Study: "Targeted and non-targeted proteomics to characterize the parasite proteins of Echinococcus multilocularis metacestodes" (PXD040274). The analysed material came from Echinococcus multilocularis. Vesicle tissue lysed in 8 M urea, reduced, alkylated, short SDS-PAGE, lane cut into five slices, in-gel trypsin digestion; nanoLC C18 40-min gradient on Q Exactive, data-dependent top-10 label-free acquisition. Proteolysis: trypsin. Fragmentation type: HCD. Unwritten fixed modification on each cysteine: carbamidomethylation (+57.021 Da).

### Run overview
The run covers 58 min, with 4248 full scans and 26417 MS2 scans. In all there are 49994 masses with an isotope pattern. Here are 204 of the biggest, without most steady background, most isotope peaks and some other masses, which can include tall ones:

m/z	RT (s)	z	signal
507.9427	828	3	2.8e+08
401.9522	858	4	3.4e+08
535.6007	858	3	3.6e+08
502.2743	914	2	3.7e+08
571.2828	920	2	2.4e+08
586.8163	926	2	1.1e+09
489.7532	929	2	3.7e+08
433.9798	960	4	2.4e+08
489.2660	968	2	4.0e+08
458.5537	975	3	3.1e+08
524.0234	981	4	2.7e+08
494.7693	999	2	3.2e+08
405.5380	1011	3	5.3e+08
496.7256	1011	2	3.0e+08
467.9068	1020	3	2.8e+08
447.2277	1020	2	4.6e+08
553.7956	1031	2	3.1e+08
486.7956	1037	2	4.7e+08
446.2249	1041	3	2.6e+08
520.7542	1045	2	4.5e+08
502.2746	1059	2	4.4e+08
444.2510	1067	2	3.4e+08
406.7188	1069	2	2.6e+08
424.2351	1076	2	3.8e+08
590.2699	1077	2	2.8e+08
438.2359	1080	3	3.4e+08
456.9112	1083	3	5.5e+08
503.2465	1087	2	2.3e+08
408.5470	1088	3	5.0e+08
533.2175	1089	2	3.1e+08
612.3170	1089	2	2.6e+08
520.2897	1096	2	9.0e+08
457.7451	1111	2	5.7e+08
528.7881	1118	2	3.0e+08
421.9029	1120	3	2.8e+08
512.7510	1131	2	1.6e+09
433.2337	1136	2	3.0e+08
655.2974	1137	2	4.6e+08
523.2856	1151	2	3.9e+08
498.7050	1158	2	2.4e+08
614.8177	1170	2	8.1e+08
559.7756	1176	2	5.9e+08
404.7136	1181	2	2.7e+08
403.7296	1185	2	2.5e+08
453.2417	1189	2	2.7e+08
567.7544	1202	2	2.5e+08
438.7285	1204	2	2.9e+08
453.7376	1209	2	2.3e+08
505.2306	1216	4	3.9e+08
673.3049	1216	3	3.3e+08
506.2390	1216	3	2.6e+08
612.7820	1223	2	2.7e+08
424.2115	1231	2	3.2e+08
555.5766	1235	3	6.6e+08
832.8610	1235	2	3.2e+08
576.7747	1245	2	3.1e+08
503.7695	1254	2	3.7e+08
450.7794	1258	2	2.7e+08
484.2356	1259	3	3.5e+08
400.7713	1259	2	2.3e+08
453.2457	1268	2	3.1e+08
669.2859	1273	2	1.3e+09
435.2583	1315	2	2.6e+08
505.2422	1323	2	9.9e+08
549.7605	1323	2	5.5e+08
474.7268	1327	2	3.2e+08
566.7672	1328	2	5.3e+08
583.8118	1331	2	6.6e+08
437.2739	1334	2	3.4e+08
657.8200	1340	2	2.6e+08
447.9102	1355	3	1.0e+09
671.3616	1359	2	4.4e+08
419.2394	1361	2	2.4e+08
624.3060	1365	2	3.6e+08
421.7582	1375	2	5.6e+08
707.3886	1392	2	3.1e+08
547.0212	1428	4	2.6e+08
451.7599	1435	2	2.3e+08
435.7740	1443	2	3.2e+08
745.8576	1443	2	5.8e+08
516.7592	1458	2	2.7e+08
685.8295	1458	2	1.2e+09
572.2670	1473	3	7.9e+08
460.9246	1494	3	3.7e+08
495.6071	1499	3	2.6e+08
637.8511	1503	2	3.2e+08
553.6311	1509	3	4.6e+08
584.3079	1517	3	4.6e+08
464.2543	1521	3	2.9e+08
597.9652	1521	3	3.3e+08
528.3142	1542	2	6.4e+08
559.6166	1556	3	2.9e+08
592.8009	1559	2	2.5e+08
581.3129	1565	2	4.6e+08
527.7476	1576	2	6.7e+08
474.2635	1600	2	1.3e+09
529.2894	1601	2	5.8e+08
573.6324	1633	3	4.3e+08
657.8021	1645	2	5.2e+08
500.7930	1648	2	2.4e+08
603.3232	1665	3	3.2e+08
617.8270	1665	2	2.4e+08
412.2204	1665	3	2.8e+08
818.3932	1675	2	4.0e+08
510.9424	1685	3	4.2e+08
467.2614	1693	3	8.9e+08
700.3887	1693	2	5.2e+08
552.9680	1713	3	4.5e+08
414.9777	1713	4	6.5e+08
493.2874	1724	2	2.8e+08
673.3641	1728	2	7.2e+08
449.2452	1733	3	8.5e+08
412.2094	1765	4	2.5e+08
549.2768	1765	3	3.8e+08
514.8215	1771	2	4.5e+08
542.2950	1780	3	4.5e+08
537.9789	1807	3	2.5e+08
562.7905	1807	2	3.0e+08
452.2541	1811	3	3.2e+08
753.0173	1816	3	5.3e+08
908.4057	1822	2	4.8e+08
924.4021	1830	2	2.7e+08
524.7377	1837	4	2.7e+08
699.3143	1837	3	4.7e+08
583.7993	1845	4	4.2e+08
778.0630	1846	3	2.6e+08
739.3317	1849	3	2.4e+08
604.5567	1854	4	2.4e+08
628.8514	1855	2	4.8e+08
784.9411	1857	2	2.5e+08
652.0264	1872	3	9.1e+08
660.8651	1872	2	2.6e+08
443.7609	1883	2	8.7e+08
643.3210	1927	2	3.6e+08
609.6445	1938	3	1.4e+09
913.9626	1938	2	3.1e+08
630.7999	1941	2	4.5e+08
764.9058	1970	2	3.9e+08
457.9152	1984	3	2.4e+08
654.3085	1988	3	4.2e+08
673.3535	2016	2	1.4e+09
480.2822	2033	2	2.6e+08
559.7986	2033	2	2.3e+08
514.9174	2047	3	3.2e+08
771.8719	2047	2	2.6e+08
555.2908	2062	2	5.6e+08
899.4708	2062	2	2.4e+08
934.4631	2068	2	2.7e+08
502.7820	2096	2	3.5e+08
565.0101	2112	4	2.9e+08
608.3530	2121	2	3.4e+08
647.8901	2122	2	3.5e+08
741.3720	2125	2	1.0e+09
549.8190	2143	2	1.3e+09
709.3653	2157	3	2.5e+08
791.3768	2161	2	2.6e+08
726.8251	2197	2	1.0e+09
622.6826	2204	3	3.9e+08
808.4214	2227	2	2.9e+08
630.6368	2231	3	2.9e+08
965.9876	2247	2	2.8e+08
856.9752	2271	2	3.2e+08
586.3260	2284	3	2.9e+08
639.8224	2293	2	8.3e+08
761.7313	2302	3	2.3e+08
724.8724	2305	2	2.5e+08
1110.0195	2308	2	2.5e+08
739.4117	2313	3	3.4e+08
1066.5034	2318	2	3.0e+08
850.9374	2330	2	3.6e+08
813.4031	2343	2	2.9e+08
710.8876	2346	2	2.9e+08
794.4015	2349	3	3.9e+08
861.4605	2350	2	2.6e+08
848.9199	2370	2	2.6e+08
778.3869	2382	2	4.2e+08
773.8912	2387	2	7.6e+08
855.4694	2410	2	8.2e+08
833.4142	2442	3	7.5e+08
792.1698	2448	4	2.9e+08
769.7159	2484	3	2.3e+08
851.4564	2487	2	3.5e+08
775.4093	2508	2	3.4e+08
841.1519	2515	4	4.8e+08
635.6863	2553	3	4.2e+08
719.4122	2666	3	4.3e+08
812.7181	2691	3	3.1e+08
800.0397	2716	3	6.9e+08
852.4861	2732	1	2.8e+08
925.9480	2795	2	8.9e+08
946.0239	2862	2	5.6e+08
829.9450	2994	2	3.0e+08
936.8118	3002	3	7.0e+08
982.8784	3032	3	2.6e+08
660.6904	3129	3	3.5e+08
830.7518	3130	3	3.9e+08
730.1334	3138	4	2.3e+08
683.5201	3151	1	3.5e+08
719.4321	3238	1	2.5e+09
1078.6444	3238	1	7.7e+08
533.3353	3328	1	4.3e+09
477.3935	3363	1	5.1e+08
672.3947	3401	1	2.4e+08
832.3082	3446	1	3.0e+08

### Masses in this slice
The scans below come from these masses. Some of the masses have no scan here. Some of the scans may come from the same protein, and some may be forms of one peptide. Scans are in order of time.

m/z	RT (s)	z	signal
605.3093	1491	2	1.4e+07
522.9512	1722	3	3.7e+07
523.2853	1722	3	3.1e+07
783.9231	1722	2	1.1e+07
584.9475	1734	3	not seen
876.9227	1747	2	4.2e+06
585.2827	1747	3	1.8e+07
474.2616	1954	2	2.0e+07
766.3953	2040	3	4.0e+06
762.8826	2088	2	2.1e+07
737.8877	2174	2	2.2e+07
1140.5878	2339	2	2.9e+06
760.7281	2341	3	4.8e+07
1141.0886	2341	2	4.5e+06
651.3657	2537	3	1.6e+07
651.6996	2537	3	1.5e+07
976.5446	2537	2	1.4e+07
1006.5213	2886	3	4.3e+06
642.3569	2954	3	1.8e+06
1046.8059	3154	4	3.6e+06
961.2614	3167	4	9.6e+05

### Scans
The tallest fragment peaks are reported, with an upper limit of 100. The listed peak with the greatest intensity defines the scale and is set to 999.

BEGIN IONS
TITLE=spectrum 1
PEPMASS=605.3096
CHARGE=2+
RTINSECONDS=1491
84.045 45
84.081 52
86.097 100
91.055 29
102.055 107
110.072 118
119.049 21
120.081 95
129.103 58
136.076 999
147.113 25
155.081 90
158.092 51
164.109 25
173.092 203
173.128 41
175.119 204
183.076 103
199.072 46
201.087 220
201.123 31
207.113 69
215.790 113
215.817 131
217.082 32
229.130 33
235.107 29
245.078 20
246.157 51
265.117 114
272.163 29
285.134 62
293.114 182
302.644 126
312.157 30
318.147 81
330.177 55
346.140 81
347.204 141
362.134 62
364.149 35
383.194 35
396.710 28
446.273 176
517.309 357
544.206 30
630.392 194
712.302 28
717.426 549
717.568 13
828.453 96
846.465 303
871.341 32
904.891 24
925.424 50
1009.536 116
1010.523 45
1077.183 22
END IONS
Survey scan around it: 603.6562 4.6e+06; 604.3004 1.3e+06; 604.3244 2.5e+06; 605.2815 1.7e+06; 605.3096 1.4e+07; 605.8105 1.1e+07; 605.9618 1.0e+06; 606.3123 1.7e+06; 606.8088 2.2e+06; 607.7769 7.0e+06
Ions assigned: Imm-Y at 136.076; y7 at 717.426; y5 at 517.309; y8 at 846.465; b2 at 201.087; y1 at 175.119; a2 at 173.092; y6 at 630.392; internal-YE at 293.114; y4 at 446.273; y3 at 347.204; y9 at 1009.536; internal-YE-CO at 265.117; a1 at 102.055; b2-H2O at 183.076; Imm-L/I at 86.097; y8-H2O at 828.453; b3-H2O at 346.140; internal-AY-CO at 207.113; y3-NH3 at 330.177; y1-NH3 at 158.092; y2 at 246.157; internal-ES-H2O at 199.072; Imm-E-H2O at 84.045; internal-SL-CO at 173.128; b3 at 364.149; y2-NH3 at 229.130; internal-ES at 217.082; internal-SL at 201.123; internal-AY at 235.107; internal-SLA at 272.163
Ranked matches:
1. EAYESLAVTAR	0.99
Source protein: Serine:threonine protein phosphatase 2A 65 kDa (A0A068Y1G7)

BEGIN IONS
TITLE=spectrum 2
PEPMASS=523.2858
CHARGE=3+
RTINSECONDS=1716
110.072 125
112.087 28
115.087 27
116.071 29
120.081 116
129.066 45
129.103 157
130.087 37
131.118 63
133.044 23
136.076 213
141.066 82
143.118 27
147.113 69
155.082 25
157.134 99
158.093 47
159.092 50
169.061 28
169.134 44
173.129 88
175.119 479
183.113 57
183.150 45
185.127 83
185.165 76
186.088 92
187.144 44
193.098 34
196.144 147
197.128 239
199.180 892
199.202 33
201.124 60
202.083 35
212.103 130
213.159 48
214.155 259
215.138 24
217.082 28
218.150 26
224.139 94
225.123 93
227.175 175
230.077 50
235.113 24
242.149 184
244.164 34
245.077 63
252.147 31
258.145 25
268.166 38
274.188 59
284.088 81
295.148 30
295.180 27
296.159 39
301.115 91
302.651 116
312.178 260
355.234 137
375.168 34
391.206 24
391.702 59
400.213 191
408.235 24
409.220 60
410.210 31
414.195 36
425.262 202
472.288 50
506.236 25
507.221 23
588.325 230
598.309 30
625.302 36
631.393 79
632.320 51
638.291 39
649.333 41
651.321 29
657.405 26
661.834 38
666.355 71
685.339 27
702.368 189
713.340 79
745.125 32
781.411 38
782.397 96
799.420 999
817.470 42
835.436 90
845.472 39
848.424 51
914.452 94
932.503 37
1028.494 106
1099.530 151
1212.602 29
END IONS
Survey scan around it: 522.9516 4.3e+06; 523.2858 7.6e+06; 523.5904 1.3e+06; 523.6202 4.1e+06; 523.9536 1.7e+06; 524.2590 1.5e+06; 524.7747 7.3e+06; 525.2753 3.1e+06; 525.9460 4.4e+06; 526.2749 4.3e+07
Ions assigned: y6 at 799.420; a2 at 199.180; y1 at 175.119; y2 at 312.178; internal-IQ-CO at 214.155; y4 at 588.325; Imm-Y at 136.076; y3 at 425.262; y6²⁺ at 400.213; y5 at 702.368; internal-IQ at 242.149; b2 at 227.175; y9 at 1099.530; b3 at 355.234; internal-PN at 212.103; Imm-H at 110.072; y8 at 1028.494; internal-LA-CO at 157.134; y6-NH3 at 782.397; y7 at 914.452; internal-AN at 186.088; internal-AND at 301.115; internal-LA at 185.127; y6-NH3²⁺ at 391.702; internal-ND at 230.077; y1-NH3 at 158.093; y11-H2O²⁺ at 661.834; internal-LAND at 414.195; internal-ND-CO at 202.083; internal-PNY at 375.168; y2-NH3 at 295.148; y10 at 1212.602; Imm-R-NH3 at 112.087; y5-NH3 at 685.339; y8-NH3²⁺ at 506.236; y3-NH3 at 408.235
Ranked matches:
1. LIQLANDPNYLHR as its M+1 isotope	0.99
Source protein: Serine:threonine protein phosphatase 2A 65 kDa (A0A068Y1G7)

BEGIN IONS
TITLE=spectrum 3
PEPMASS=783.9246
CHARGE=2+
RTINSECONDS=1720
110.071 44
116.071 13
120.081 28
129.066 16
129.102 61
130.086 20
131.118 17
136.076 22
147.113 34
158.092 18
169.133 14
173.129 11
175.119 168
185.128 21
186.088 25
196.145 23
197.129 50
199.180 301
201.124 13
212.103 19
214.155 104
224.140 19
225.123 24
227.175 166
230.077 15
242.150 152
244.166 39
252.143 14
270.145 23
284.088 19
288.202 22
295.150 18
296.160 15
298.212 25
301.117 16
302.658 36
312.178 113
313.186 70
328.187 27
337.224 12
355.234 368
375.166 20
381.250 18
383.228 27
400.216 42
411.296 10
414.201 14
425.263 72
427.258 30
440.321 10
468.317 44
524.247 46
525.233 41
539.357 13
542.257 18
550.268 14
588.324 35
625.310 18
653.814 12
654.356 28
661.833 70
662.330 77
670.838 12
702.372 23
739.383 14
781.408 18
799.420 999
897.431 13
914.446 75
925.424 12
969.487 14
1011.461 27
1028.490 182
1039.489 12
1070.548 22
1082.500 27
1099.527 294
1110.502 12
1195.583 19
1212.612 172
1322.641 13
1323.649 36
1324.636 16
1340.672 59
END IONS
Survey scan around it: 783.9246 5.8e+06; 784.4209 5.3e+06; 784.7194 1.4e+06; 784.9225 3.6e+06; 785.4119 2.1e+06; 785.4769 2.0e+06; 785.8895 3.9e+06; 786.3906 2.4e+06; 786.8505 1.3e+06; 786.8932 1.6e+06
Ions assigned: y6 at 799.420; b3 at 355.234; a2 at 199.180; y9 at 1099.527; y8 at 1028.490; y10 at 1212.612; y1 at 175.119; b2 at 227.175; internal-IQ at 242.150; y2 at 312.178; internal-IQ-CO at 214.155; y11-NH3²⁺ at 662.330; y7 at 914.446; y3 at 425.263; internal-QLA at 313.186; y11-H2O²⁺ at 661.833; y11 at 1340.672; Imm-H at 110.071; b4 at 468.317; y6²⁺ at 400.216; y11-NH3 at 1323.649; y4 at 588.324; y9-NH3 at 1082.500; y8-NH3 at 1011.461; internal-AN at 186.088; y5 at 702.372; Imm-Y at 136.076; internal-LA at 185.128; internal-PNY at 375.166; internal-PN at 212.103; y10-NH3 at 1195.583; y2-NH3 at 295.150; y1-NH3 at 158.092; internal-PNYLH at 625.310; internal-AND at 301.117; internal-ND at 230.077; y9²⁺ at 550.268; internal-LAND at 414.201; b5 at 539.357; b3-H2O at 337.224; y11²⁺ at 670.838; a4 at 440.321
Ranked matches:
1. LIQLANDPNYLHR	0.99
Source protein: Serine:threonine protein phosphatase 2A 65 kDa (A0A068Y1G7)

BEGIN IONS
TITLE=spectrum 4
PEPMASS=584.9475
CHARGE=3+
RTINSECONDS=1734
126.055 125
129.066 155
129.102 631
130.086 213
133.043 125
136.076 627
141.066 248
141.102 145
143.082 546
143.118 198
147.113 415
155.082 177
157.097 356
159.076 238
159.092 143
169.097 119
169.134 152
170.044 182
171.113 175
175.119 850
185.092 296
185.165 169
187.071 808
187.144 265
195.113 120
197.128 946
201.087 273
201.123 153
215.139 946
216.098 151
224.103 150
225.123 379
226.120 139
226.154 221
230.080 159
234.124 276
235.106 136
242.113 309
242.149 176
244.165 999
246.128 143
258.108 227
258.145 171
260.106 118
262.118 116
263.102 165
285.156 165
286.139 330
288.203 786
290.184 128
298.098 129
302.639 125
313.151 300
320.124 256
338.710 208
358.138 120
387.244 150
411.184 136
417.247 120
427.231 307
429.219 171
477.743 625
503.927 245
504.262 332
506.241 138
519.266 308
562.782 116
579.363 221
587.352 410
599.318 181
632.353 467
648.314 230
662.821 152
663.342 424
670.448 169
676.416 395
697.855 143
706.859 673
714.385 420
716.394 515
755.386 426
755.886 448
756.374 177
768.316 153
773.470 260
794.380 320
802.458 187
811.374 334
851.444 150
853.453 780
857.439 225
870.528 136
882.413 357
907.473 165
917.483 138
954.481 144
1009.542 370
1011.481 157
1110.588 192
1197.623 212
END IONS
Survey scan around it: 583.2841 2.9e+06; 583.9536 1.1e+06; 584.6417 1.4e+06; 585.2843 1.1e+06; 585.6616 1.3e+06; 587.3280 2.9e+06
Ions assigned: y2 at 244.165; a2 at 215.139; y1-H2O at 129.102; y6 at 714.385; y1 at 147.113; b2-H2O at 225.123; y2-H2O at 226.154; y1-NH3 at 130.086; y5-H2O at 599.318; y8 at 1011.481; y11²⁺ at 662.821; y7 at 851.444; y8²⁺ at 506.241; b4-H2O at 411.184; Imm-C(cam) at 133.043; y9²⁺ at 562.782
Ranked matches:
1. ELGEAEICHPEMLPK	0.99
Source protein: Serine:threonine protein phosphatase 2A 65 kDa (A0A068Y1G7)
Likely co-fragmented peptide: AAVPSGASTGVHEAVELR/3 at m/z 584.31, with b2 at 143.082; y1 at 175.119; b3 at 242.149; y2 at 288.203; y3 at 417.247; y5 at 587.352; y6 at 716.394; y7 at 853.453; y9 at 1009.542; y10 at 1110.588; y11 at 1197.623

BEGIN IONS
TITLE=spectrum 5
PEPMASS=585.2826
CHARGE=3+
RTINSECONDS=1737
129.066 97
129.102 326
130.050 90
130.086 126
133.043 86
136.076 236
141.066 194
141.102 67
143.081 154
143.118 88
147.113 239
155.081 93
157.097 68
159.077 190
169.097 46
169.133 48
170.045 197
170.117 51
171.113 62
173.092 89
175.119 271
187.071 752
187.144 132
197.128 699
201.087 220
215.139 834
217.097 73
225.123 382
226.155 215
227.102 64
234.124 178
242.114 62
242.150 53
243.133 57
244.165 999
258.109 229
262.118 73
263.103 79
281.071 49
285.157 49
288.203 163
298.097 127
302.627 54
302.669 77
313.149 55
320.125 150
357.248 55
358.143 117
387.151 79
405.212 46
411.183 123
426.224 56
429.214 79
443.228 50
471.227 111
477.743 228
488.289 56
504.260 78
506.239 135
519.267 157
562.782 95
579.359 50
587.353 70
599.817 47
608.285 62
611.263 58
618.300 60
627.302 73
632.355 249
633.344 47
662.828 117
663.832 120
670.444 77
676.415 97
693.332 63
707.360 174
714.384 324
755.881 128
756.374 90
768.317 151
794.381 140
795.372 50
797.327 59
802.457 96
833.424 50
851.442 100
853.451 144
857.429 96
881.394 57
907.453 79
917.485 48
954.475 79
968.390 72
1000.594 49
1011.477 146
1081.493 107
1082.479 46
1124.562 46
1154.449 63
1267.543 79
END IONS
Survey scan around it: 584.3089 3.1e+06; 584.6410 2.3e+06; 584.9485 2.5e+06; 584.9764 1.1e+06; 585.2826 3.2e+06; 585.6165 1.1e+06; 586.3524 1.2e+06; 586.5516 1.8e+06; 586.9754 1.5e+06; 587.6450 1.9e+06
Ions assigned: y2 at 244.165; a2 at 215.139; b2-H2O at 225.123; y1-H2O at 129.102; y6 at 714.384; y1 at 147.113; internal-GEA at 258.109; y2-H2O at 226.155; y8 at 1011.477; y8²⁺ at 506.239; y1-NH3 at 130.086; b4-H2O at 411.183; internal-PEM at 358.143; y11²⁺ at 662.828; internal-PEML at 471.227; y7 at 851.442; y9²⁺ at 562.782; Imm-C(cam) at 133.043; internal-GEAE at 387.151; y10²⁺ at 627.302; y10-H2O²⁺ at 618.300; b6-H2O at 611.263; b2 at 243.133; y4 at 488.289; y7²⁺ at 426.224; y3 at 357.248; y7-H2O at 833.424; y9 at 1124.562
Ranked matches:
1. ELGEAEICHPEMLPK as its M+1 isotope	0.99
Source protein: Serine:threonine protein phosphatase 2A 65 kDa (A0A068Y1G7)

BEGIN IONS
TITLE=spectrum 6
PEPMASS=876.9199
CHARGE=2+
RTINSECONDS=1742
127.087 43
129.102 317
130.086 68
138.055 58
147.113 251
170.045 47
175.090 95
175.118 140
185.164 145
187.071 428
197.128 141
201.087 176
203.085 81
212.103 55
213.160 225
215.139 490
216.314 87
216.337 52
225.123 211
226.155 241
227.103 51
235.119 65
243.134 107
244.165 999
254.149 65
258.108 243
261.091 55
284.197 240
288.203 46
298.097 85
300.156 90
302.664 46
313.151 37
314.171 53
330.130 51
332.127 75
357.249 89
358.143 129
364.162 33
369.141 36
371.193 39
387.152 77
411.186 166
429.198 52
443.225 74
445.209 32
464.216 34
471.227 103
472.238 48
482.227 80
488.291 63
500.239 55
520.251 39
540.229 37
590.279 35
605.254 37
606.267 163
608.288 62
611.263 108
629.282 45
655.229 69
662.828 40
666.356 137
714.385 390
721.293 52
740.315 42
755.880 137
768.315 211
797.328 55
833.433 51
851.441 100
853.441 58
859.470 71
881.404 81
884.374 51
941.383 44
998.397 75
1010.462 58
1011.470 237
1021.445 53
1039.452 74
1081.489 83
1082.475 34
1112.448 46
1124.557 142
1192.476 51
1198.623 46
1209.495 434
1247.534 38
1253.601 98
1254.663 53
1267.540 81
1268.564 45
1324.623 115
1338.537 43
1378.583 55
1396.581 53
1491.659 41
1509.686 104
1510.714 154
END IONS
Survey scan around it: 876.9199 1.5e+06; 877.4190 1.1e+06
The same neutral mass as scan 4, in a different charge state and at about the same time. Shared peaks include that scan's y1, y2, y6, y7, y8 and y11²⁺.
Ions assigned: y2 at 244.165; a2 at 215.139; internal-GE at 187.071; y6 at 714.385; y1-H2O at 129.102; y1 at 147.113; internal-GEA at 258.108; y2-H2O at 226.155; y8 at 1011.470; b2-H2O at 225.123; internal-EA at 201.087; b4-H2O at 411.186; y13 at 1510.714; y9 at 1124.557; internal-PEM at 358.143; y11 at 1324.623; b6-H2O at 611.263; b2 at 243.134; b13 at 1509.686; internal-PEML at 471.227; y7 at 851.441; y10 at 1253.601; b3 at 300.156; y3 at 357.249; internal-CH at 298.097; b5-H2O at 482.227; internal-GEAE at 387.152; b9 at 1039.452; y1-NH3 at 130.086; internal-HP at 235.119; y4 at 488.291; b12-H2O at 1378.583; internal-EM at 261.091; b5 at 500.239; internal-AEI at 314.171; b9-H2O at 1021.445; b12 at 1396.581; b4 at 429.198; internal-PE at 227.103; y7-H2O at 833.433; b8-H2O at 884.374; internal-EAE at 330.130; a5 at 472.238; b6 at 629.282; b13-H2O at 1491.659; y11²⁺ at 662.828; internal-LGEA at 371.193; b11-H2O at 1247.534; internal-HPE at 364.162
Ranked matches:
1. ELGEAEICHPEMLPK	0.99
Source protein: Serine:threonine protein phosphatase 2A 65 kDa (A0A068Y1G7)
Likely co-fragmented peptide: VLAMEPNGGYDAMNDR/2 at m/z 876.89, with y1 at 175.118; b2 at 213.160; b3 at 284.197; y5 at 606.267; y6 at 721.293; y8 at 941.383; y9 at 998.397; y10 at 1112.448; y11 at 1209.495; y12 at 1338.537

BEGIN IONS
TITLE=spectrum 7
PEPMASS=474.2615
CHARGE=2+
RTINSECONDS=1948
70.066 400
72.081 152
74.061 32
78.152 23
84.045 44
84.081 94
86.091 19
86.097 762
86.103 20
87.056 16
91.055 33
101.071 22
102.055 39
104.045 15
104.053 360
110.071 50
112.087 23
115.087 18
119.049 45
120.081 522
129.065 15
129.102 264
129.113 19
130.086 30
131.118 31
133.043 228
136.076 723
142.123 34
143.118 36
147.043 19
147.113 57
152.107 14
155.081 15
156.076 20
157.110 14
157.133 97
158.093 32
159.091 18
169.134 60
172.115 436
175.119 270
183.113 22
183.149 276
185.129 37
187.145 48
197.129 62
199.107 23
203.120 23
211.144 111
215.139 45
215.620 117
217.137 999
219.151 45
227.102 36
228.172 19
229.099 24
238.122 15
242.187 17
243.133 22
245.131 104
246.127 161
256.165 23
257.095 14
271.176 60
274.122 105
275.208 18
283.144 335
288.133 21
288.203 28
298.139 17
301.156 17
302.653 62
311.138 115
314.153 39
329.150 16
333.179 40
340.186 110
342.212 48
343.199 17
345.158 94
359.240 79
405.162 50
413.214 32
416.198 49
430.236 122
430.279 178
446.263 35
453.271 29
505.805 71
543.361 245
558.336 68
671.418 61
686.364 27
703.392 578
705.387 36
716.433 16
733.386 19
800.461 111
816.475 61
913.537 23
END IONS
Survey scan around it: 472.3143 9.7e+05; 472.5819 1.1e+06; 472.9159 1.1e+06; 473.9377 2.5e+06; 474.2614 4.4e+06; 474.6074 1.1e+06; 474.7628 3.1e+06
Ions assigned: a2 at 217.137; Imm-L/I at 86.097; y6 at 703.392; Imm-M at 104.053; y1 at 175.119; y5 at 543.361; Imm-C(cam) at 133.043; y4 at 430.279; b2 at 245.131; internal-CLA at 345.158; y3 at 359.240; y7 at 816.475; y2-NH3 at 271.176; b3 at 405.162; internal-CLAA at 416.198; y3-NH3 at 342.212; y1-NH3 at 158.093; y2 at 288.203; y6-NH3 at 686.364; Imm-R-NH3 at 112.087; internal-LAA at 256.165; Imm-R at 129.113; y1-H2O at 157.110
Ranked matches:
1. MICLAALR	0.99
Source protein: Serine:threonine protein phosphatase 2A 65 kDa (A0A068Y1G7)

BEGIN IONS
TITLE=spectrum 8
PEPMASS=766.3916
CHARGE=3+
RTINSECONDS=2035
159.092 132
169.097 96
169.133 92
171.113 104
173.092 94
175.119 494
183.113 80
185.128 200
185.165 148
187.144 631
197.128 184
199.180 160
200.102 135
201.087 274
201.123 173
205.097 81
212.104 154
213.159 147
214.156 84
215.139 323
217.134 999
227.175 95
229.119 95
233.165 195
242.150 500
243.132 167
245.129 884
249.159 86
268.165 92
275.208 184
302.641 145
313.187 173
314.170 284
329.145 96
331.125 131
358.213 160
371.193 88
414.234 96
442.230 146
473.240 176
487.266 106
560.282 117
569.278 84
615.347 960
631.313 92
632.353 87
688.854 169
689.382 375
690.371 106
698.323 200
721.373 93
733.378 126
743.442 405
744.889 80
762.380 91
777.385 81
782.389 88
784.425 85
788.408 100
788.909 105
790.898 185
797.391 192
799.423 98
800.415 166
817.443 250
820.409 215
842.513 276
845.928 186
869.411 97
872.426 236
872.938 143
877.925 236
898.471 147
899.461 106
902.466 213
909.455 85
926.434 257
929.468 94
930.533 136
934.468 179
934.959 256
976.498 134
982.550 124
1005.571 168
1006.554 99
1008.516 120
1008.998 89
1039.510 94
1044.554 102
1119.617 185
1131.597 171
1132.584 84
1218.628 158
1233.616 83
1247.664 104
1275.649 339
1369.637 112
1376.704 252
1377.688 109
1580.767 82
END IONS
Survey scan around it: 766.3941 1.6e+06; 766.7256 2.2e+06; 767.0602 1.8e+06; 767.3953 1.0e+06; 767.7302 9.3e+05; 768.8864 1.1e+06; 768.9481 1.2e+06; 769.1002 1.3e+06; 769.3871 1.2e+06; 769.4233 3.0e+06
Ions assigned: y5 at 615.347; y1 at 175.119; y6 at 743.442; y7 at 842.513; y11-H2O at 1376.704; y15²⁺ at 877.925; y14²⁺ at 820.409; b9 at 902.466; b2 at 185.128; y15-CH4SO²⁺ at 845.928; y9 at 1119.617; y16²⁺ at 934.468; internal-PFLD at 473.240; y11-H2O²⁺ at 688.854; y8 at 1005.571; internal-PFL at 358.213; y12²⁺ at 733.378; y11-NH3 at 1377.688; y14-CH4SO²⁺+i at 788.909; y10 at 1247.664; y14-CH4SO²⁺ at 788.408; y15-NH3²⁺ at 869.411
Ranked matches:
1. LAPFLDSSAM(+15.99)QNYVKPTLER as its M+1 isotope	0.99
Source protein: Serine:threonine protein phosphatase 2A 65 kDa (A0A068Y1G7)

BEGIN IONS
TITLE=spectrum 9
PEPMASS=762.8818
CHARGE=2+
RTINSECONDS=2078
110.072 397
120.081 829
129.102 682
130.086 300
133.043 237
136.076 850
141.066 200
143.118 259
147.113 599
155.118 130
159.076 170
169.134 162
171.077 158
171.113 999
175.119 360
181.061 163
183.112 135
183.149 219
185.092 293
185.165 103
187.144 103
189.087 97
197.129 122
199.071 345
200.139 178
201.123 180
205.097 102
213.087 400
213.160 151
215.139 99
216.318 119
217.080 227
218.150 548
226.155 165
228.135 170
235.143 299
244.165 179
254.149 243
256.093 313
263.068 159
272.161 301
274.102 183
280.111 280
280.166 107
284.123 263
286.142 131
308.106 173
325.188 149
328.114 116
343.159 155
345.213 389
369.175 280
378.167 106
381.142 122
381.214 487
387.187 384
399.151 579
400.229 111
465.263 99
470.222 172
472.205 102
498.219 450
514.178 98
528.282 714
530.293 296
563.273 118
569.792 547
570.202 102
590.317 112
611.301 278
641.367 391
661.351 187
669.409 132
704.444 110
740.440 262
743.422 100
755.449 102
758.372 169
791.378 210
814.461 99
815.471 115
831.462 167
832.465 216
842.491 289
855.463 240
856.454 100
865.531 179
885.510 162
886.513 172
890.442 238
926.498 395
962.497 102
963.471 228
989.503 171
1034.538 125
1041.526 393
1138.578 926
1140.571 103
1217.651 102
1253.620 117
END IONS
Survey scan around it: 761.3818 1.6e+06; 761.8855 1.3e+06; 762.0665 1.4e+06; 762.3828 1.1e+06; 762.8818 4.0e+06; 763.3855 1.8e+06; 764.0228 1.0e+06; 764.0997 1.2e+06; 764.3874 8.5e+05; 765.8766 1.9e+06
Ions assigned: b2 at 171.113; y10 at 1138.578; Imm-Y at 136.076; Imm-F at 120.081; y4 at 528.282; y1-H2O at 129.102; y1 at 147.113; internal-DPDA at 399.151; y2 at 218.150; y10²⁺ at 569.792; y3 at 381.214; internal-PDADV at 498.219; internal-DP at 213.087; y8 at 926.498; y9 at 1041.526; y5 at 641.367; b4 at 387.187; internal-TD-H2O at 199.071; internal-GTD-H2O at 256.093; b3 at 272.161; y1-NH3 at 130.086; internal-DP-CO at 185.092; b4-H2O at 369.175; internal-PDADVI at 611.301; internal-PDA at 284.123; y6 at 740.440; a2 at 143.118; b3-H2O at 254.149; y7 at 855.463; internal-TD at 217.080; internal-GT-H2O at 141.066; internal-GTD at 274.102; y2-NH3 at 201.123; a3 at 244.165; y2-H2O at 200.139; internal-GT at 159.076; internal-VI at 213.160; internal-ADV at 286.142; internal-DPD at 328.114; internal-VI-CO at 185.165; internal-TD-CO at 189.087
Ranked matches:
1. LGTDPDADVIFYAK	0.99
Source protein: Serine:threonine protein phosphatase 2A 65 kDa (A0A068Y1G7)
Likely co-fragmented peptide: YVDM(+15.99)IAAGIIDPTK/2 at m/z 761.90, with y3 at 345.213; b3 at 378.167; y8 at 814.461; y9 at 885.510

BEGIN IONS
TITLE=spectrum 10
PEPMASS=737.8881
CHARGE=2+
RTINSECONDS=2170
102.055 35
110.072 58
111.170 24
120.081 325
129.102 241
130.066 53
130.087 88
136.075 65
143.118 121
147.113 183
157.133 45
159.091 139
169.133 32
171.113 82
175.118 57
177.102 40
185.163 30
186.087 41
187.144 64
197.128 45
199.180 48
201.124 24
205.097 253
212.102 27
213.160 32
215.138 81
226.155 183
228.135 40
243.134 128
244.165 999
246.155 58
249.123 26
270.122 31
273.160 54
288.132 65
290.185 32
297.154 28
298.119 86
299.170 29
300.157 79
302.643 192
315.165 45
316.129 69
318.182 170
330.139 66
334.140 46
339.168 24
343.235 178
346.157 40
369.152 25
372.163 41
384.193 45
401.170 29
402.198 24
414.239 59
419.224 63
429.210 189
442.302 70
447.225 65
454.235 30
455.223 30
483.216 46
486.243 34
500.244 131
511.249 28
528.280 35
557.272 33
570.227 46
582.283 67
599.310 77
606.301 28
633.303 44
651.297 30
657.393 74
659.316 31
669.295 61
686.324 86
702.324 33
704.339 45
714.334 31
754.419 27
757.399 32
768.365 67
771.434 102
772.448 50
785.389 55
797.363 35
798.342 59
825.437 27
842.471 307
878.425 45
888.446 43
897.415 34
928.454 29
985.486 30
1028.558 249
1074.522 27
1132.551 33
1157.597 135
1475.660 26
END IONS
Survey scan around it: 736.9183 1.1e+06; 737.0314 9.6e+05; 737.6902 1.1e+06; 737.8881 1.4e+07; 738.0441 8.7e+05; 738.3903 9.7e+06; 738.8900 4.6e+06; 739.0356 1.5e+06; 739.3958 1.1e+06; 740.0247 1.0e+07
Ions assigned: y2 at 244.165; Imm-F at 120.081; y8 at 842.471; b2 at 205.097; y9 at 1028.558; y1-H2O at 129.102; b4-H2O at 429.210; y1 at 147.113; y2-H2O at 226.155; y3 at 343.235; b3 at 318.182; Imm-W at 159.091; y10 at 1157.597; internal-IE at 243.134; internal-GI-CO at 143.118; y7 at 771.434; y1-NH3 at 130.087; b6-H2O at 686.324; internal-EW-H2O at 298.119; internal-GI at 171.113; internal-IE-CO at 215.138; internal-GIE at 300.157; y6 at 657.393; y4 at 442.302; internal-EW at 316.129; internal-NSQ at 330.139; b4 at 447.225; internal-EW-CO at 288.132; internal-SQV at 315.165; b6 at 704.339; internal-VP at 197.128; b5 at 633.303; internal-AN at 186.087; internal-QV at 228.135; a2 at 177.102; Imm-E at 102.055; b10 at 1132.551; a3 at 290.185; internal-VP-CO at 169.133; internal-SQV-H2O at 297.154; y8-NH3 at 825.437; y7-NH3 at 754.419
Ranked matches:
1. FGIEWANSQVVPK	0.99
Source protein: Serine:threonine protein phosphatase 2A 65 kDa (A0A068Y1G7)

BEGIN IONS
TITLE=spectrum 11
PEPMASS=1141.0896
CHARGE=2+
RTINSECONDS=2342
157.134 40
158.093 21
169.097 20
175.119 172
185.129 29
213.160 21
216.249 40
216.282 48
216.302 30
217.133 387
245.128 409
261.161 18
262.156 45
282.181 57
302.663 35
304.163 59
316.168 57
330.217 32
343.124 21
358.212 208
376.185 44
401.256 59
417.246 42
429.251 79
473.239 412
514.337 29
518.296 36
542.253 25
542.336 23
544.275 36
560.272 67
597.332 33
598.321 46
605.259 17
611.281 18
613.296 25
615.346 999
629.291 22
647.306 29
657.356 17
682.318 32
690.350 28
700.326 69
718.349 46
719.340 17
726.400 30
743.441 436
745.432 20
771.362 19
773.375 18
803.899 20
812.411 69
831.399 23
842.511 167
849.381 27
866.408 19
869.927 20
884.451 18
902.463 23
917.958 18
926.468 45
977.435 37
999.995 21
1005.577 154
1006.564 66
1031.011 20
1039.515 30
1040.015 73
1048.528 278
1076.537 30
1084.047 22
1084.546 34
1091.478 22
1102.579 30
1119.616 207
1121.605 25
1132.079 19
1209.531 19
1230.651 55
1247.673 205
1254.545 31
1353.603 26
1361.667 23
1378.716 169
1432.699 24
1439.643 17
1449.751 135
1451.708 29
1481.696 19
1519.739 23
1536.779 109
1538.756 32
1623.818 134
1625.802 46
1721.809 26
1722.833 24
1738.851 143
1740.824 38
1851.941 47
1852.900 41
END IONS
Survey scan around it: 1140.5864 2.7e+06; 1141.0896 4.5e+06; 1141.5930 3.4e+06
Ions assigned: y5 at 615.346; y6 at 743.441; internal-PFLD at 473.239; internal-PF at 245.128; internal-PF-CO at 217.133; y18²⁺ at 1048.528; internal-PFL at 358.212; y9 at 1119.616; y10 at 1247.673; y1 at 175.119; y11 at 1378.716; y7 at 842.511; y8 at 1005.577; y15 at 1738.851; y12 at 1449.751; y14 at 1623.818; y13 at 1536.779; b4 at 429.251; y18-NH3²⁺ at 1040.015; y14²⁺ at 812.411; internal-PFLDS at 560.272; a4 at 401.256; y2 at 304.163; internal-APF at 316.168; b3 at 282.181; y10-NH3 at 1230.651; y16 at 1851.941; y5-NH3 at 598.321; y16²⁺ at 926.468; internal-FLD at 376.185; y3 at 417.246; a2 at 157.134; y4 at 518.296; y19²⁺+i at 1084.546; y5-H2O at 597.332; y18-H2O²⁺ at 1039.515; y9-NH3 at 1102.579; internal-PFLDSS at 647.306; b2 at 185.129; a5 at 514.337; y15-NH3 at 1721.809; b14-H2O at 1519.739; b9 at 902.463; b5 at 542.336; y19²⁺ at 1084.047; y17²⁺ at 999.995; y1-NH3 at 158.093; y14-NH3²⁺ at 803.899; y15²⁺ at 869.927; internal-AP at 169.097; p-NH3²⁺ at 1132.079; internal-FL at 261.161; y16-NH3²⁺ at 917.958; b9-H2O at 884.451; b6 at 657.356
Ranked matches:
1. LAPFLDSSAMQNYVKPTLER as its M+1 isotope	0.99
Source protein: Serine:threonine protein phosphatase 2A 65 kDa (A0A068Y1G7)

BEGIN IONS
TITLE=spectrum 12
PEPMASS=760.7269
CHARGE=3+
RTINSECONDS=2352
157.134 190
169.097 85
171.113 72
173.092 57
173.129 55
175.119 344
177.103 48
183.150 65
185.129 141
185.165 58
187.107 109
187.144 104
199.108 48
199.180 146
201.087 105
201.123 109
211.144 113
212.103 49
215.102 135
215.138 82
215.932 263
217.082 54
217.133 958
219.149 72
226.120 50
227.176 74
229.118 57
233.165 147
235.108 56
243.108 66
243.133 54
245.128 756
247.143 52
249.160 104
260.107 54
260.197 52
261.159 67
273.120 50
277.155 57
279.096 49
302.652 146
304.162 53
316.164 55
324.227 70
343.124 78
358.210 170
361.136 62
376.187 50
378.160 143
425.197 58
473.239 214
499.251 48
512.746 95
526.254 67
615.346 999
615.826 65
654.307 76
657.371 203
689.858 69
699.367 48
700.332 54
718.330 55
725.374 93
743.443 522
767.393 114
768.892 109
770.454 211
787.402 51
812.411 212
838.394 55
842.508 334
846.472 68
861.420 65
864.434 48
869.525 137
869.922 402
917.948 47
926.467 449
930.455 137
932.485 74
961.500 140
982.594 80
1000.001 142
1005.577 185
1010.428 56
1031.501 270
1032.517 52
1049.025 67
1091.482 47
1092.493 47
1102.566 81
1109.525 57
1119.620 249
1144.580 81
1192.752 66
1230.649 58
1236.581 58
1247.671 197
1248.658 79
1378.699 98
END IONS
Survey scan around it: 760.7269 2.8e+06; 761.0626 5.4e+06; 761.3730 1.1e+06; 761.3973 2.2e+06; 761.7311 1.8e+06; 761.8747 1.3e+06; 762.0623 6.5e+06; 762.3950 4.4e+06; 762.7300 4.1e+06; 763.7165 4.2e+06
Ions assigned: y5 at 615.346; y6 at 743.443; y16²⁺ at 926.467; y15²⁺ at 869.922; y1 at 175.119; y7 at 842.508; y9 at 1119.620; internal-PFLD at 473.239; y14²⁺ at 812.411; b6 at 657.371; y10 at 1247.671; a2 at 157.134; y8 at 1005.577; internal-PFL at 358.210; y17²⁺ at 1000.001; b2 at 185.129; y13²⁺ at 768.892; y11 at 1378.699; y12²⁺ at 725.374; y11²⁺ at 689.858; y10-NH3²⁺ at 615.826; y15-NH3²⁺ at 861.420; internal-DSSA at 361.136; y10-NH3 at 1230.649; internal-APF at 316.164; y2 at 304.162; internal-FLD at 376.187; y16-NH3²⁺ at 917.948
Ranked matches:
1. LAPFLDSSAMQNYVKPTLER	0.99
Source protein: Serine:threonine protein phosphatase 2A 65 kDa (A0A068Y1G7)

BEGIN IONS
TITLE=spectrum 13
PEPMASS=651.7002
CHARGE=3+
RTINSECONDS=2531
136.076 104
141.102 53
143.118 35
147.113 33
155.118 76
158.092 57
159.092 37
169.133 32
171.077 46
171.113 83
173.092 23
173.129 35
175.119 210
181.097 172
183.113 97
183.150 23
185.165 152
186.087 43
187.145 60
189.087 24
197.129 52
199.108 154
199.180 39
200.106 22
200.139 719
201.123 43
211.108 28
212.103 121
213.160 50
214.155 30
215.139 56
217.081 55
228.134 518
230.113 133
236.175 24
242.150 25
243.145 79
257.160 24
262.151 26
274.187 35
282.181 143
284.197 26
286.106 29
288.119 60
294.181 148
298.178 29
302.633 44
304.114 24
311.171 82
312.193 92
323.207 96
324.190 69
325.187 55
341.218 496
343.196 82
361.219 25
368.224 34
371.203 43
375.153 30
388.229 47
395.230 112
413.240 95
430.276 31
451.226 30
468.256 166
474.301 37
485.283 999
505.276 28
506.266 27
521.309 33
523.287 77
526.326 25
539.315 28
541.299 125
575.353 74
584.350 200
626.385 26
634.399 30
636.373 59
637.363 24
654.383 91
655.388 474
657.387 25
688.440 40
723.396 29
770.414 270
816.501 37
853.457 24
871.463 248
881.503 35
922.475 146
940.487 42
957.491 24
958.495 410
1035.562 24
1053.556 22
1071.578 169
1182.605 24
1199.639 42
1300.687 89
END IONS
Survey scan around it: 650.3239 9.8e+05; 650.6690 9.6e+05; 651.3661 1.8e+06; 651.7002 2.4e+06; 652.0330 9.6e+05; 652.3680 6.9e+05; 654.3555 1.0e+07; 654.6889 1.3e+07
Ions assigned: y4 at 485.283; a2 at 200.139; b2 at 228.134; b3 at 341.218; y6 at 655.388; y9 at 958.495; y7 at 770.414; y8 at 871.463; y1 at 175.119; y5 at 584.350; internal-PT-H2O at 181.097; y10 at 1071.578; y4-NH3 at 468.256; internal-PT at 199.108; internal-LPT-H2O at 294.181; internal-TQ at 230.113; internal-PTITQ at 541.299; internal-PN at 212.103; internal-LS-H2O at 183.113; b3-H2O at 323.207; internal-PTIT at 413.240; internal-LPT at 312.193; internal-PTITQL at 654.383; y12 at 1300.687; internal-AV at 171.113; internal-VPN at 311.171; internal-ITQ at 343.196; y4²⁺ at 243.145; b3-NH3 at 324.190; internal-TI-CO at 187.145; internal-TDA at 288.119; y1-NH3 at 158.092; internal-TI at 215.139; internal-TD at 217.081; internal-ITQ-H2O at 325.187; internal-VP at 197.129; y3 at 388.229; internal-ST-H2O at 171.077; internal-LS at 201.123; y3-NH3 at 371.203; y9-H2O at 940.487; y11 at 1199.639; internal-AV-CO at 143.118; b8 at 881.503; y2 at 274.187; internal-LS-CO at 173.129; b5-H2O at 521.309; internal-VP-CO at 169.133; internal-QL-CO at 214.155; internal-STDA at 375.153; internal-STD-H2O at 286.106; b5 at 539.315; b2-NH3 at 211.108; internal-QL at 242.150; internal-ST at 189.087; y11-NH3 at 1182.605; internal-STD at 304.114; y2-NH3 at 257.160; y8-H2O at 853.457
Ranked matches:
1. NLLPTITQLSTDAVPNVR as its M+1 isotope	0.99
Source protein: Serine:threonine protein phosphatase 2A 65 kDa (A0A068Y1G7)

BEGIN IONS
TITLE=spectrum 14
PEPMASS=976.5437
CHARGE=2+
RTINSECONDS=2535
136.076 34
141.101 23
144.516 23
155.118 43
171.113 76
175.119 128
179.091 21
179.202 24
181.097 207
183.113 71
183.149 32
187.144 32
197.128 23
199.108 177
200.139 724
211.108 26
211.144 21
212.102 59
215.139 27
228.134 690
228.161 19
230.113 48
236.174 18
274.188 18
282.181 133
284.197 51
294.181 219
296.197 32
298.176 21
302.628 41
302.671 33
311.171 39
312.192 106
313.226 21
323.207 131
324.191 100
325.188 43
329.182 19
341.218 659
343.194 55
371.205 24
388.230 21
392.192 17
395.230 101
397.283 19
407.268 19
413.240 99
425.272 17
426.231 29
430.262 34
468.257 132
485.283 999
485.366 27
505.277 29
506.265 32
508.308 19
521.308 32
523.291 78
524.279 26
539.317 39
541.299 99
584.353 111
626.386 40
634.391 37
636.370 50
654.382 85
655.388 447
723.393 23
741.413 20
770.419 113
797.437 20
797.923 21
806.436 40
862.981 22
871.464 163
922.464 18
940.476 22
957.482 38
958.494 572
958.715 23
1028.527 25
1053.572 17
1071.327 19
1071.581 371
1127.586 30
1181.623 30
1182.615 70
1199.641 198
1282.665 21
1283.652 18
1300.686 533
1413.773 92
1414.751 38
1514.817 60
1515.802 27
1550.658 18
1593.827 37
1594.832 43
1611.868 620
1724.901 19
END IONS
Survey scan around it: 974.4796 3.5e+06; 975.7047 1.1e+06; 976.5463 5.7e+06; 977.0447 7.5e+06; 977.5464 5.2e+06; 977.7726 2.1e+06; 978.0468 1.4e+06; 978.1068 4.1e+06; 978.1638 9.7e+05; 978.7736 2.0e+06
Ions assigned: y4 at 485.283; a2 at 200.139; b2 at 228.134; b3 at 341.218; y15 at 1611.868; y9 at 958.494; y12 at 1300.686; y6 at 655.388; y10 at 1071.581; internal-LPT-H2O at 294.181; internal-PT-H2O at 181.097; y11 at 1199.641; internal-PT at 199.108; y8 at 871.464; y4-NH3 at 468.257; b3-H2O at 323.207; y1 at 175.119; y7 at 770.419; y5 at 584.353; internal-LPT at 312.192; b3-NH3 at 324.191; internal-PTITQ at 541.299; internal-PTIT at 413.240; y13 at 1413.773; internal-PTITQL at 654.382; internal-AV at 171.113; y11-NH3 at 1182.615; y14 at 1514.817; internal-PN at 212.102; internal-TQ at 230.113; y15-NH3 at 1594.832; y15²⁺ at 806.436; internal-VPN at 311.171; b5 at 539.317; b6-H2O at 634.391; internal-TI-CO at 187.144; internal-LP-CO at 183.149; b5-H2O at 521.308; y11-H2O at 1181.623; internal-TI at 215.139; b2-NH3 at 211.108; y3-NH3 at 371.205; internal-VP at 197.128; y9-H2O at 940.476; y16²⁺ at 862.981; y15-NH3²⁺ at 797.923; internal-LP at 211.144; y3 at 388.230; y12-H2O at 1282.665; a3 at 313.226; y15-H2O²⁺ at 797.437; internal-QLS at 329.182; y2 at 274.188; y12-NH3 at 1283.652; y10-H2O at 1053.572
Ranked matches:
1. NLLPTITQLSTDAVPNVR	0.99
Source protein: Serine:threonine protein phosphatase 2A 65 kDa (A0A068Y1G7)

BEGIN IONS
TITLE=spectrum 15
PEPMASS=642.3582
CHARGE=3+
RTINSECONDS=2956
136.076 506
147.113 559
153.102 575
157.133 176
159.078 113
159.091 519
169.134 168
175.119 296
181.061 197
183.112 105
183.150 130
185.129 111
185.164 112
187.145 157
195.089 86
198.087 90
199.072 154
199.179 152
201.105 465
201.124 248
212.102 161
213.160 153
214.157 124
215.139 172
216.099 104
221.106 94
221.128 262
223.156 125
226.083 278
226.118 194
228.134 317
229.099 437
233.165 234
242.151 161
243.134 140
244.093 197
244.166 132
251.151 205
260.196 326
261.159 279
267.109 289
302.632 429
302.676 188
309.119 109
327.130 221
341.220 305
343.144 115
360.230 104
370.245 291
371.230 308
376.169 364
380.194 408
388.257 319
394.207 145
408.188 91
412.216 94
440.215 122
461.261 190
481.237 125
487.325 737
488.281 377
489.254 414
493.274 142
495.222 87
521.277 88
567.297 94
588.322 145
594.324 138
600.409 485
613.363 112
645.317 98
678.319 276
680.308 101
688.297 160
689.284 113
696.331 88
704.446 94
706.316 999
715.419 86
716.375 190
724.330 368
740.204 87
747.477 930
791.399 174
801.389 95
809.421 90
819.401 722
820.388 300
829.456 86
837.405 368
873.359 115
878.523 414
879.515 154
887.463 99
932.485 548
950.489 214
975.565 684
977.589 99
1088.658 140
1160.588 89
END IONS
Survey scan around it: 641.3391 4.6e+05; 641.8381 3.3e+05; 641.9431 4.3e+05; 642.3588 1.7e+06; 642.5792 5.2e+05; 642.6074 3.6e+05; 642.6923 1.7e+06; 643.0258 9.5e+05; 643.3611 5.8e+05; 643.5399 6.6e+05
Ions assigned: b6-H2O at 706.316; y6 at 747.477; y4 at 487.325; b7-H2O at 819.401; y8 at 975.565; y1 at 147.113; b8-H2O at 932.485; y5 at 600.409; internal-PM-CO at 201.105; internal-PM at 229.099; y7 at 878.523; internal-LPMF at 489.254; internal-IEH at 380.194; y8²⁺ at 488.281; b6 at 724.330; b7 at 837.405; internal-PMF at 376.169; y2 at 260.196; y3 at 388.257; internal-VQ at 228.134; y3-NH3 at 371.230; internal-LVQ at 341.220; b7-NH3 at 820.388; y3-H2O at 370.245; internal-EH at 267.109; internal-FL at 261.159; b2-H2O at 226.083; internal-FL-CO at 233.165; b3-H2O at 327.130; b8 at 950.489; internal-HL at 251.151; b2 at 244.093; internal-TI at 215.139; internal-QL at 242.151; internal-TI-CO at 187.145; internal-LV at 213.160; internal-PMFLV at 588.322; internal-IEHL at 493.274; y9 at 1088.658; internal-IE at 243.134; y4²⁺ at 244.166; internal-TIEH at 481.237; internal-HL-CO at 223.156; internal-QL-CO at 214.157; b4-H2O at 440.215; internal-LV-CO at 185.164; a2 at 216.099; internal-FLV at 360.230; a7 at 809.421; b10-H2O at 1160.588; a6 at 696.331
Ranked matches:
1. ENTIEHLLPMFLVQLK	0.99
Source protein: Serine:threonine protein phosphatase 2A 65 kDa (A0A068Y1G7)

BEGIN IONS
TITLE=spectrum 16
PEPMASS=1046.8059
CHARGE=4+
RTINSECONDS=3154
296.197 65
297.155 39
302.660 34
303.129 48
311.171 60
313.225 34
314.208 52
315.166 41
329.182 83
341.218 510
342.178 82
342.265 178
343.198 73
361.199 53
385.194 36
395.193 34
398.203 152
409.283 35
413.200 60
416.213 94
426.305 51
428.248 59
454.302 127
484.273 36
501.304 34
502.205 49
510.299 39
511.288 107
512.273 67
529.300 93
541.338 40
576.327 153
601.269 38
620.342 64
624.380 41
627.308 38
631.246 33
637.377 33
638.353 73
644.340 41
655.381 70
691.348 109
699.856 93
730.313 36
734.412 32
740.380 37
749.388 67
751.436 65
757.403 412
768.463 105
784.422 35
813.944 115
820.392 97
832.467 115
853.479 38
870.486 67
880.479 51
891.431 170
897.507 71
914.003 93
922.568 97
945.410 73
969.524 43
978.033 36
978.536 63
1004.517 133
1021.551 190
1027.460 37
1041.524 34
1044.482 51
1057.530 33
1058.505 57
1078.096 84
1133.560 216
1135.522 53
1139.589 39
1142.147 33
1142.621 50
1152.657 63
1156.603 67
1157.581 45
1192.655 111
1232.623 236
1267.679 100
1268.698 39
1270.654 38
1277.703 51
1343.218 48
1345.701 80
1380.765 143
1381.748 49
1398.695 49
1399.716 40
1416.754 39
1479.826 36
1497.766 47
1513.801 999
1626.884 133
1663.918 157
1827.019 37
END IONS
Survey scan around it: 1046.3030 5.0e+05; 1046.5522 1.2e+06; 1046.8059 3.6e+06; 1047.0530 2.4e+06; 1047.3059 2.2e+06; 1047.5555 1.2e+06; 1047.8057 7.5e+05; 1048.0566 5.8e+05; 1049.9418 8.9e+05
Ions assigned: y13 at 1513.801; b3 at 341.218; y13²⁺ at 757.403; y10 at 1232.623; y9 at 1133.560; y18²⁺ at 1021.551; y7 at 891.431; y4 at 576.327; y14 at 1626.884; y8 at 1004.517; b4 at 454.302; y14²⁺ at 813.944; y21²⁺ at 1192.655; y5 at 691.348; b7 at 768.463; y6 at 820.392; internal-LSQS at 416.213; y16²⁺ at 914.003; y19²⁺ at 1078.096; internal-QLS at 329.182; internal-VNQ at 342.178; y11 at 1345.701; internal-ITQ at 343.198; b6-NH3 at 638.353; b8 at 897.507; b6 at 655.381; y15²⁺ at 870.486; b10 at 1156.603; internal-IIS-H2O at 296.197; b7-NH3 at 751.436; y17²⁺+i at 978.536; internal-QLS-H2O at 311.171; internal-NIIS at 428.248; y2 at 361.199; internal-IIS at 314.208; a4 at 426.305; b8-NH3 at 880.479; y23²⁺ at 1277.703; b12 at 1398.695; internal-CVNQ at 502.205; internal-SQS at 303.129; y24²⁺ at 1343.218; b13 at 1497.766; y17-NH3²⁺ at 969.524; internal-ISN at 315.166; y12-NH3 at 1399.716; b5 at 541.338; y12 at 1416.754; internal-ISN-H2O at 297.155; b10-NH3 at 1139.589; y23-H2O²⁺ at 1268.698; b11 at 1270.654; y16 at 1827.019; y17²⁺ at 978.033; a3 at 313.225; b9 at 1057.530; b6-H2O at 637.377
Ranked matches:
1. LNIISNLECVNQVMGITQLSQSLLPAIVELAEDSKWR as its M+2 isotope	0.99
Source protein: Serine:threonine protein phosphatase 2A 65 kDa (A0A068Y1G7)

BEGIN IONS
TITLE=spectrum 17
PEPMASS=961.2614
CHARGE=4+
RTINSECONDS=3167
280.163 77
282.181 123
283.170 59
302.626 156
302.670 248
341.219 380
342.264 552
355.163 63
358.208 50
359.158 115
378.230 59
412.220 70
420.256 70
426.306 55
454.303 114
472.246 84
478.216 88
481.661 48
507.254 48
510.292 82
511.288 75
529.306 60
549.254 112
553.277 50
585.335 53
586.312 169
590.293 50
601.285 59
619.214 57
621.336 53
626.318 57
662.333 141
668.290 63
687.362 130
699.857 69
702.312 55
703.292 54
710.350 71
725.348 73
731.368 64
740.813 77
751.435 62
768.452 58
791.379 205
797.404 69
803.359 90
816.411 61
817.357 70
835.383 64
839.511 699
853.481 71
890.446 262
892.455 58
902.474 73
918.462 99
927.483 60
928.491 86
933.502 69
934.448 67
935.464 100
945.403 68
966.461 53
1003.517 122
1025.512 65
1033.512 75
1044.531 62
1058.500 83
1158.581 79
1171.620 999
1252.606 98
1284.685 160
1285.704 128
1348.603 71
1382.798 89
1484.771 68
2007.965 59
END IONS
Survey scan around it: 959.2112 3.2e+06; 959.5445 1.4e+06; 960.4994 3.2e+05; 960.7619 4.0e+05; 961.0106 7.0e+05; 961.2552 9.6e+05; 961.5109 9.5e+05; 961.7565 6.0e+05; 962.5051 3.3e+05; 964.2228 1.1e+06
Ions assigned: y11 at 1171.620; b3 at 341.219; y8 at 890.446; y7 at 791.379; y11²⁺ at 586.312; y12 at 1284.685; y6 at 662.333; y24²⁺ at 1285.704; internal-LPA at 282.181; y9 at 1003.517; b4 at 454.303; y5 at 549.254; y4 at 478.216; internal-PAIVE at 510.292; b7-NH3 at 751.435; b7 at 768.452; a4 at 426.306
Ranked matches:
1. LNIISNLECVNQVMGITQLSQSLLPAIVELAEDSK as its M+2 isotope	0.90
Source protein: Serine:threonine protein phosphatase 2A 65 kDa (A0A068Y1G7)

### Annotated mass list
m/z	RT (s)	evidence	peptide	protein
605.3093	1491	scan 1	EAYESLAVTAR	Serine:threonine protein phosphatase 2A 65 kDa (A0A068Y1G7)
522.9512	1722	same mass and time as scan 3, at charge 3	LIQLANDPNYLHR	Serine:threonine protein phosphatase 2A 65 kDa (A0A068Y1G7)
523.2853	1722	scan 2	LIQLANDPNYLHR as its M+1 isotope	Serine:threonine protein phosphatase 2A 65 kDa (A0A068Y1G7)
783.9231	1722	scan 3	LIQLANDPNYLHR	Serine:threonine protein phosphatase 2A 65 kDa (A0A068Y1G7)
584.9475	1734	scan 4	ELGEAEICHPEMLPK	Serine:threonine protein phosphatase 2A 65 kDa (A0A068Y1G7)
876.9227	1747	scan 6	ELGEAEICHPEMLPK	Serine:threonine protein phosphatase 2A 65 kDa (A0A068Y1G7)
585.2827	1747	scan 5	ELGEAEICHPEMLPK as its M+1 isotope	Serine:threonine protein phosphatase 2A 65 kDa (A0A068Y1G7)
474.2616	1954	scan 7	MICLAALR	Serine:threonine protein phosphatase 2A 65 kDa (A0A068Y1G7)
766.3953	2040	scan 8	LAPFLDSSAM(+15.99)QNYVKPTLER as its M+1 isotope	Serine:threonine protein phosphatase 2A 65 kDa (A0A068Y1G7)
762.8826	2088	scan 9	LGTDPDADVIFYAK	Serine:threonine protein phosphatase 2A 65 kDa (A0A068Y1G7)
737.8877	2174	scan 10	FGIEWANSQVVPK	Serine:threonine protein phosphatase 2A 65 kDa (A0A068Y1G7)
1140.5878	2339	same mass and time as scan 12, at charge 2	LAPFLDSSAMQNYVKPTLER	Serine:threonine protein phosphatase 2A 65 kDa (A0A068Y1G7)
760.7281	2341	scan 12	LAPFLDSSAMQNYVKPTLER	Serine:threonine protein phosphatase 2A 65 kDa (A0A068Y1G7)
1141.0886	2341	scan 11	LAPFLDSSAMQNYVKPTLER as its M+1 isotope	Serine:threonine protein phosphatase 2A 65 kDa (A0A068Y1G7)
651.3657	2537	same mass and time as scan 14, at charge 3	NLLPTITQLSTDAVPNVR	Serine:threonine protein phosphatase 2A 65 kDa (A0A068Y1G7)
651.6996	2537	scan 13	NLLPTITQLSTDAVPNVR as its M+1 isotope	Serine:threonine protein phosphatase 2A 65 kDa (A0A068Y1G7)
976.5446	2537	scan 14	NLLPTITQLSTDAVPNVR	Serine:threonine protein phosphatase 2A 65 kDa (A0A068Y1G7)
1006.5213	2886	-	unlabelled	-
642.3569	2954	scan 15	ENTIEHLLPMFLVQLK	Serine:threonine protein phosphatase 2A 65 kDa (A0A068Y1G7)
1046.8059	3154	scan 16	LNIISNLECVNQVMGITQLSQSLLPAIVELAEDSKWR as its M+2 isotope	Serine:threonine protein phosphatase 2A 65 kDa (A0A068Y1G7)
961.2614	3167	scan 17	LNIISNLECVNQVMGITQLSQSLLPAIVELAEDSK as its M+2 isotope	Serine:threonine protein phosphatase 2A 65 kDa (A0A068Y1G7)

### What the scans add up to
- Scans 1, 2, 3, 4, 5, 6, 7, 8, 9, 10, 11, 12, 13, 14, 15, 16 and 17: 11 peptides of Serine:threonine protein phosphatase 2A 65 kDa (A0A068Y1G7). These scans cover residues 362-377, 385-421, 476-542 and 552-596 of its 596 residues.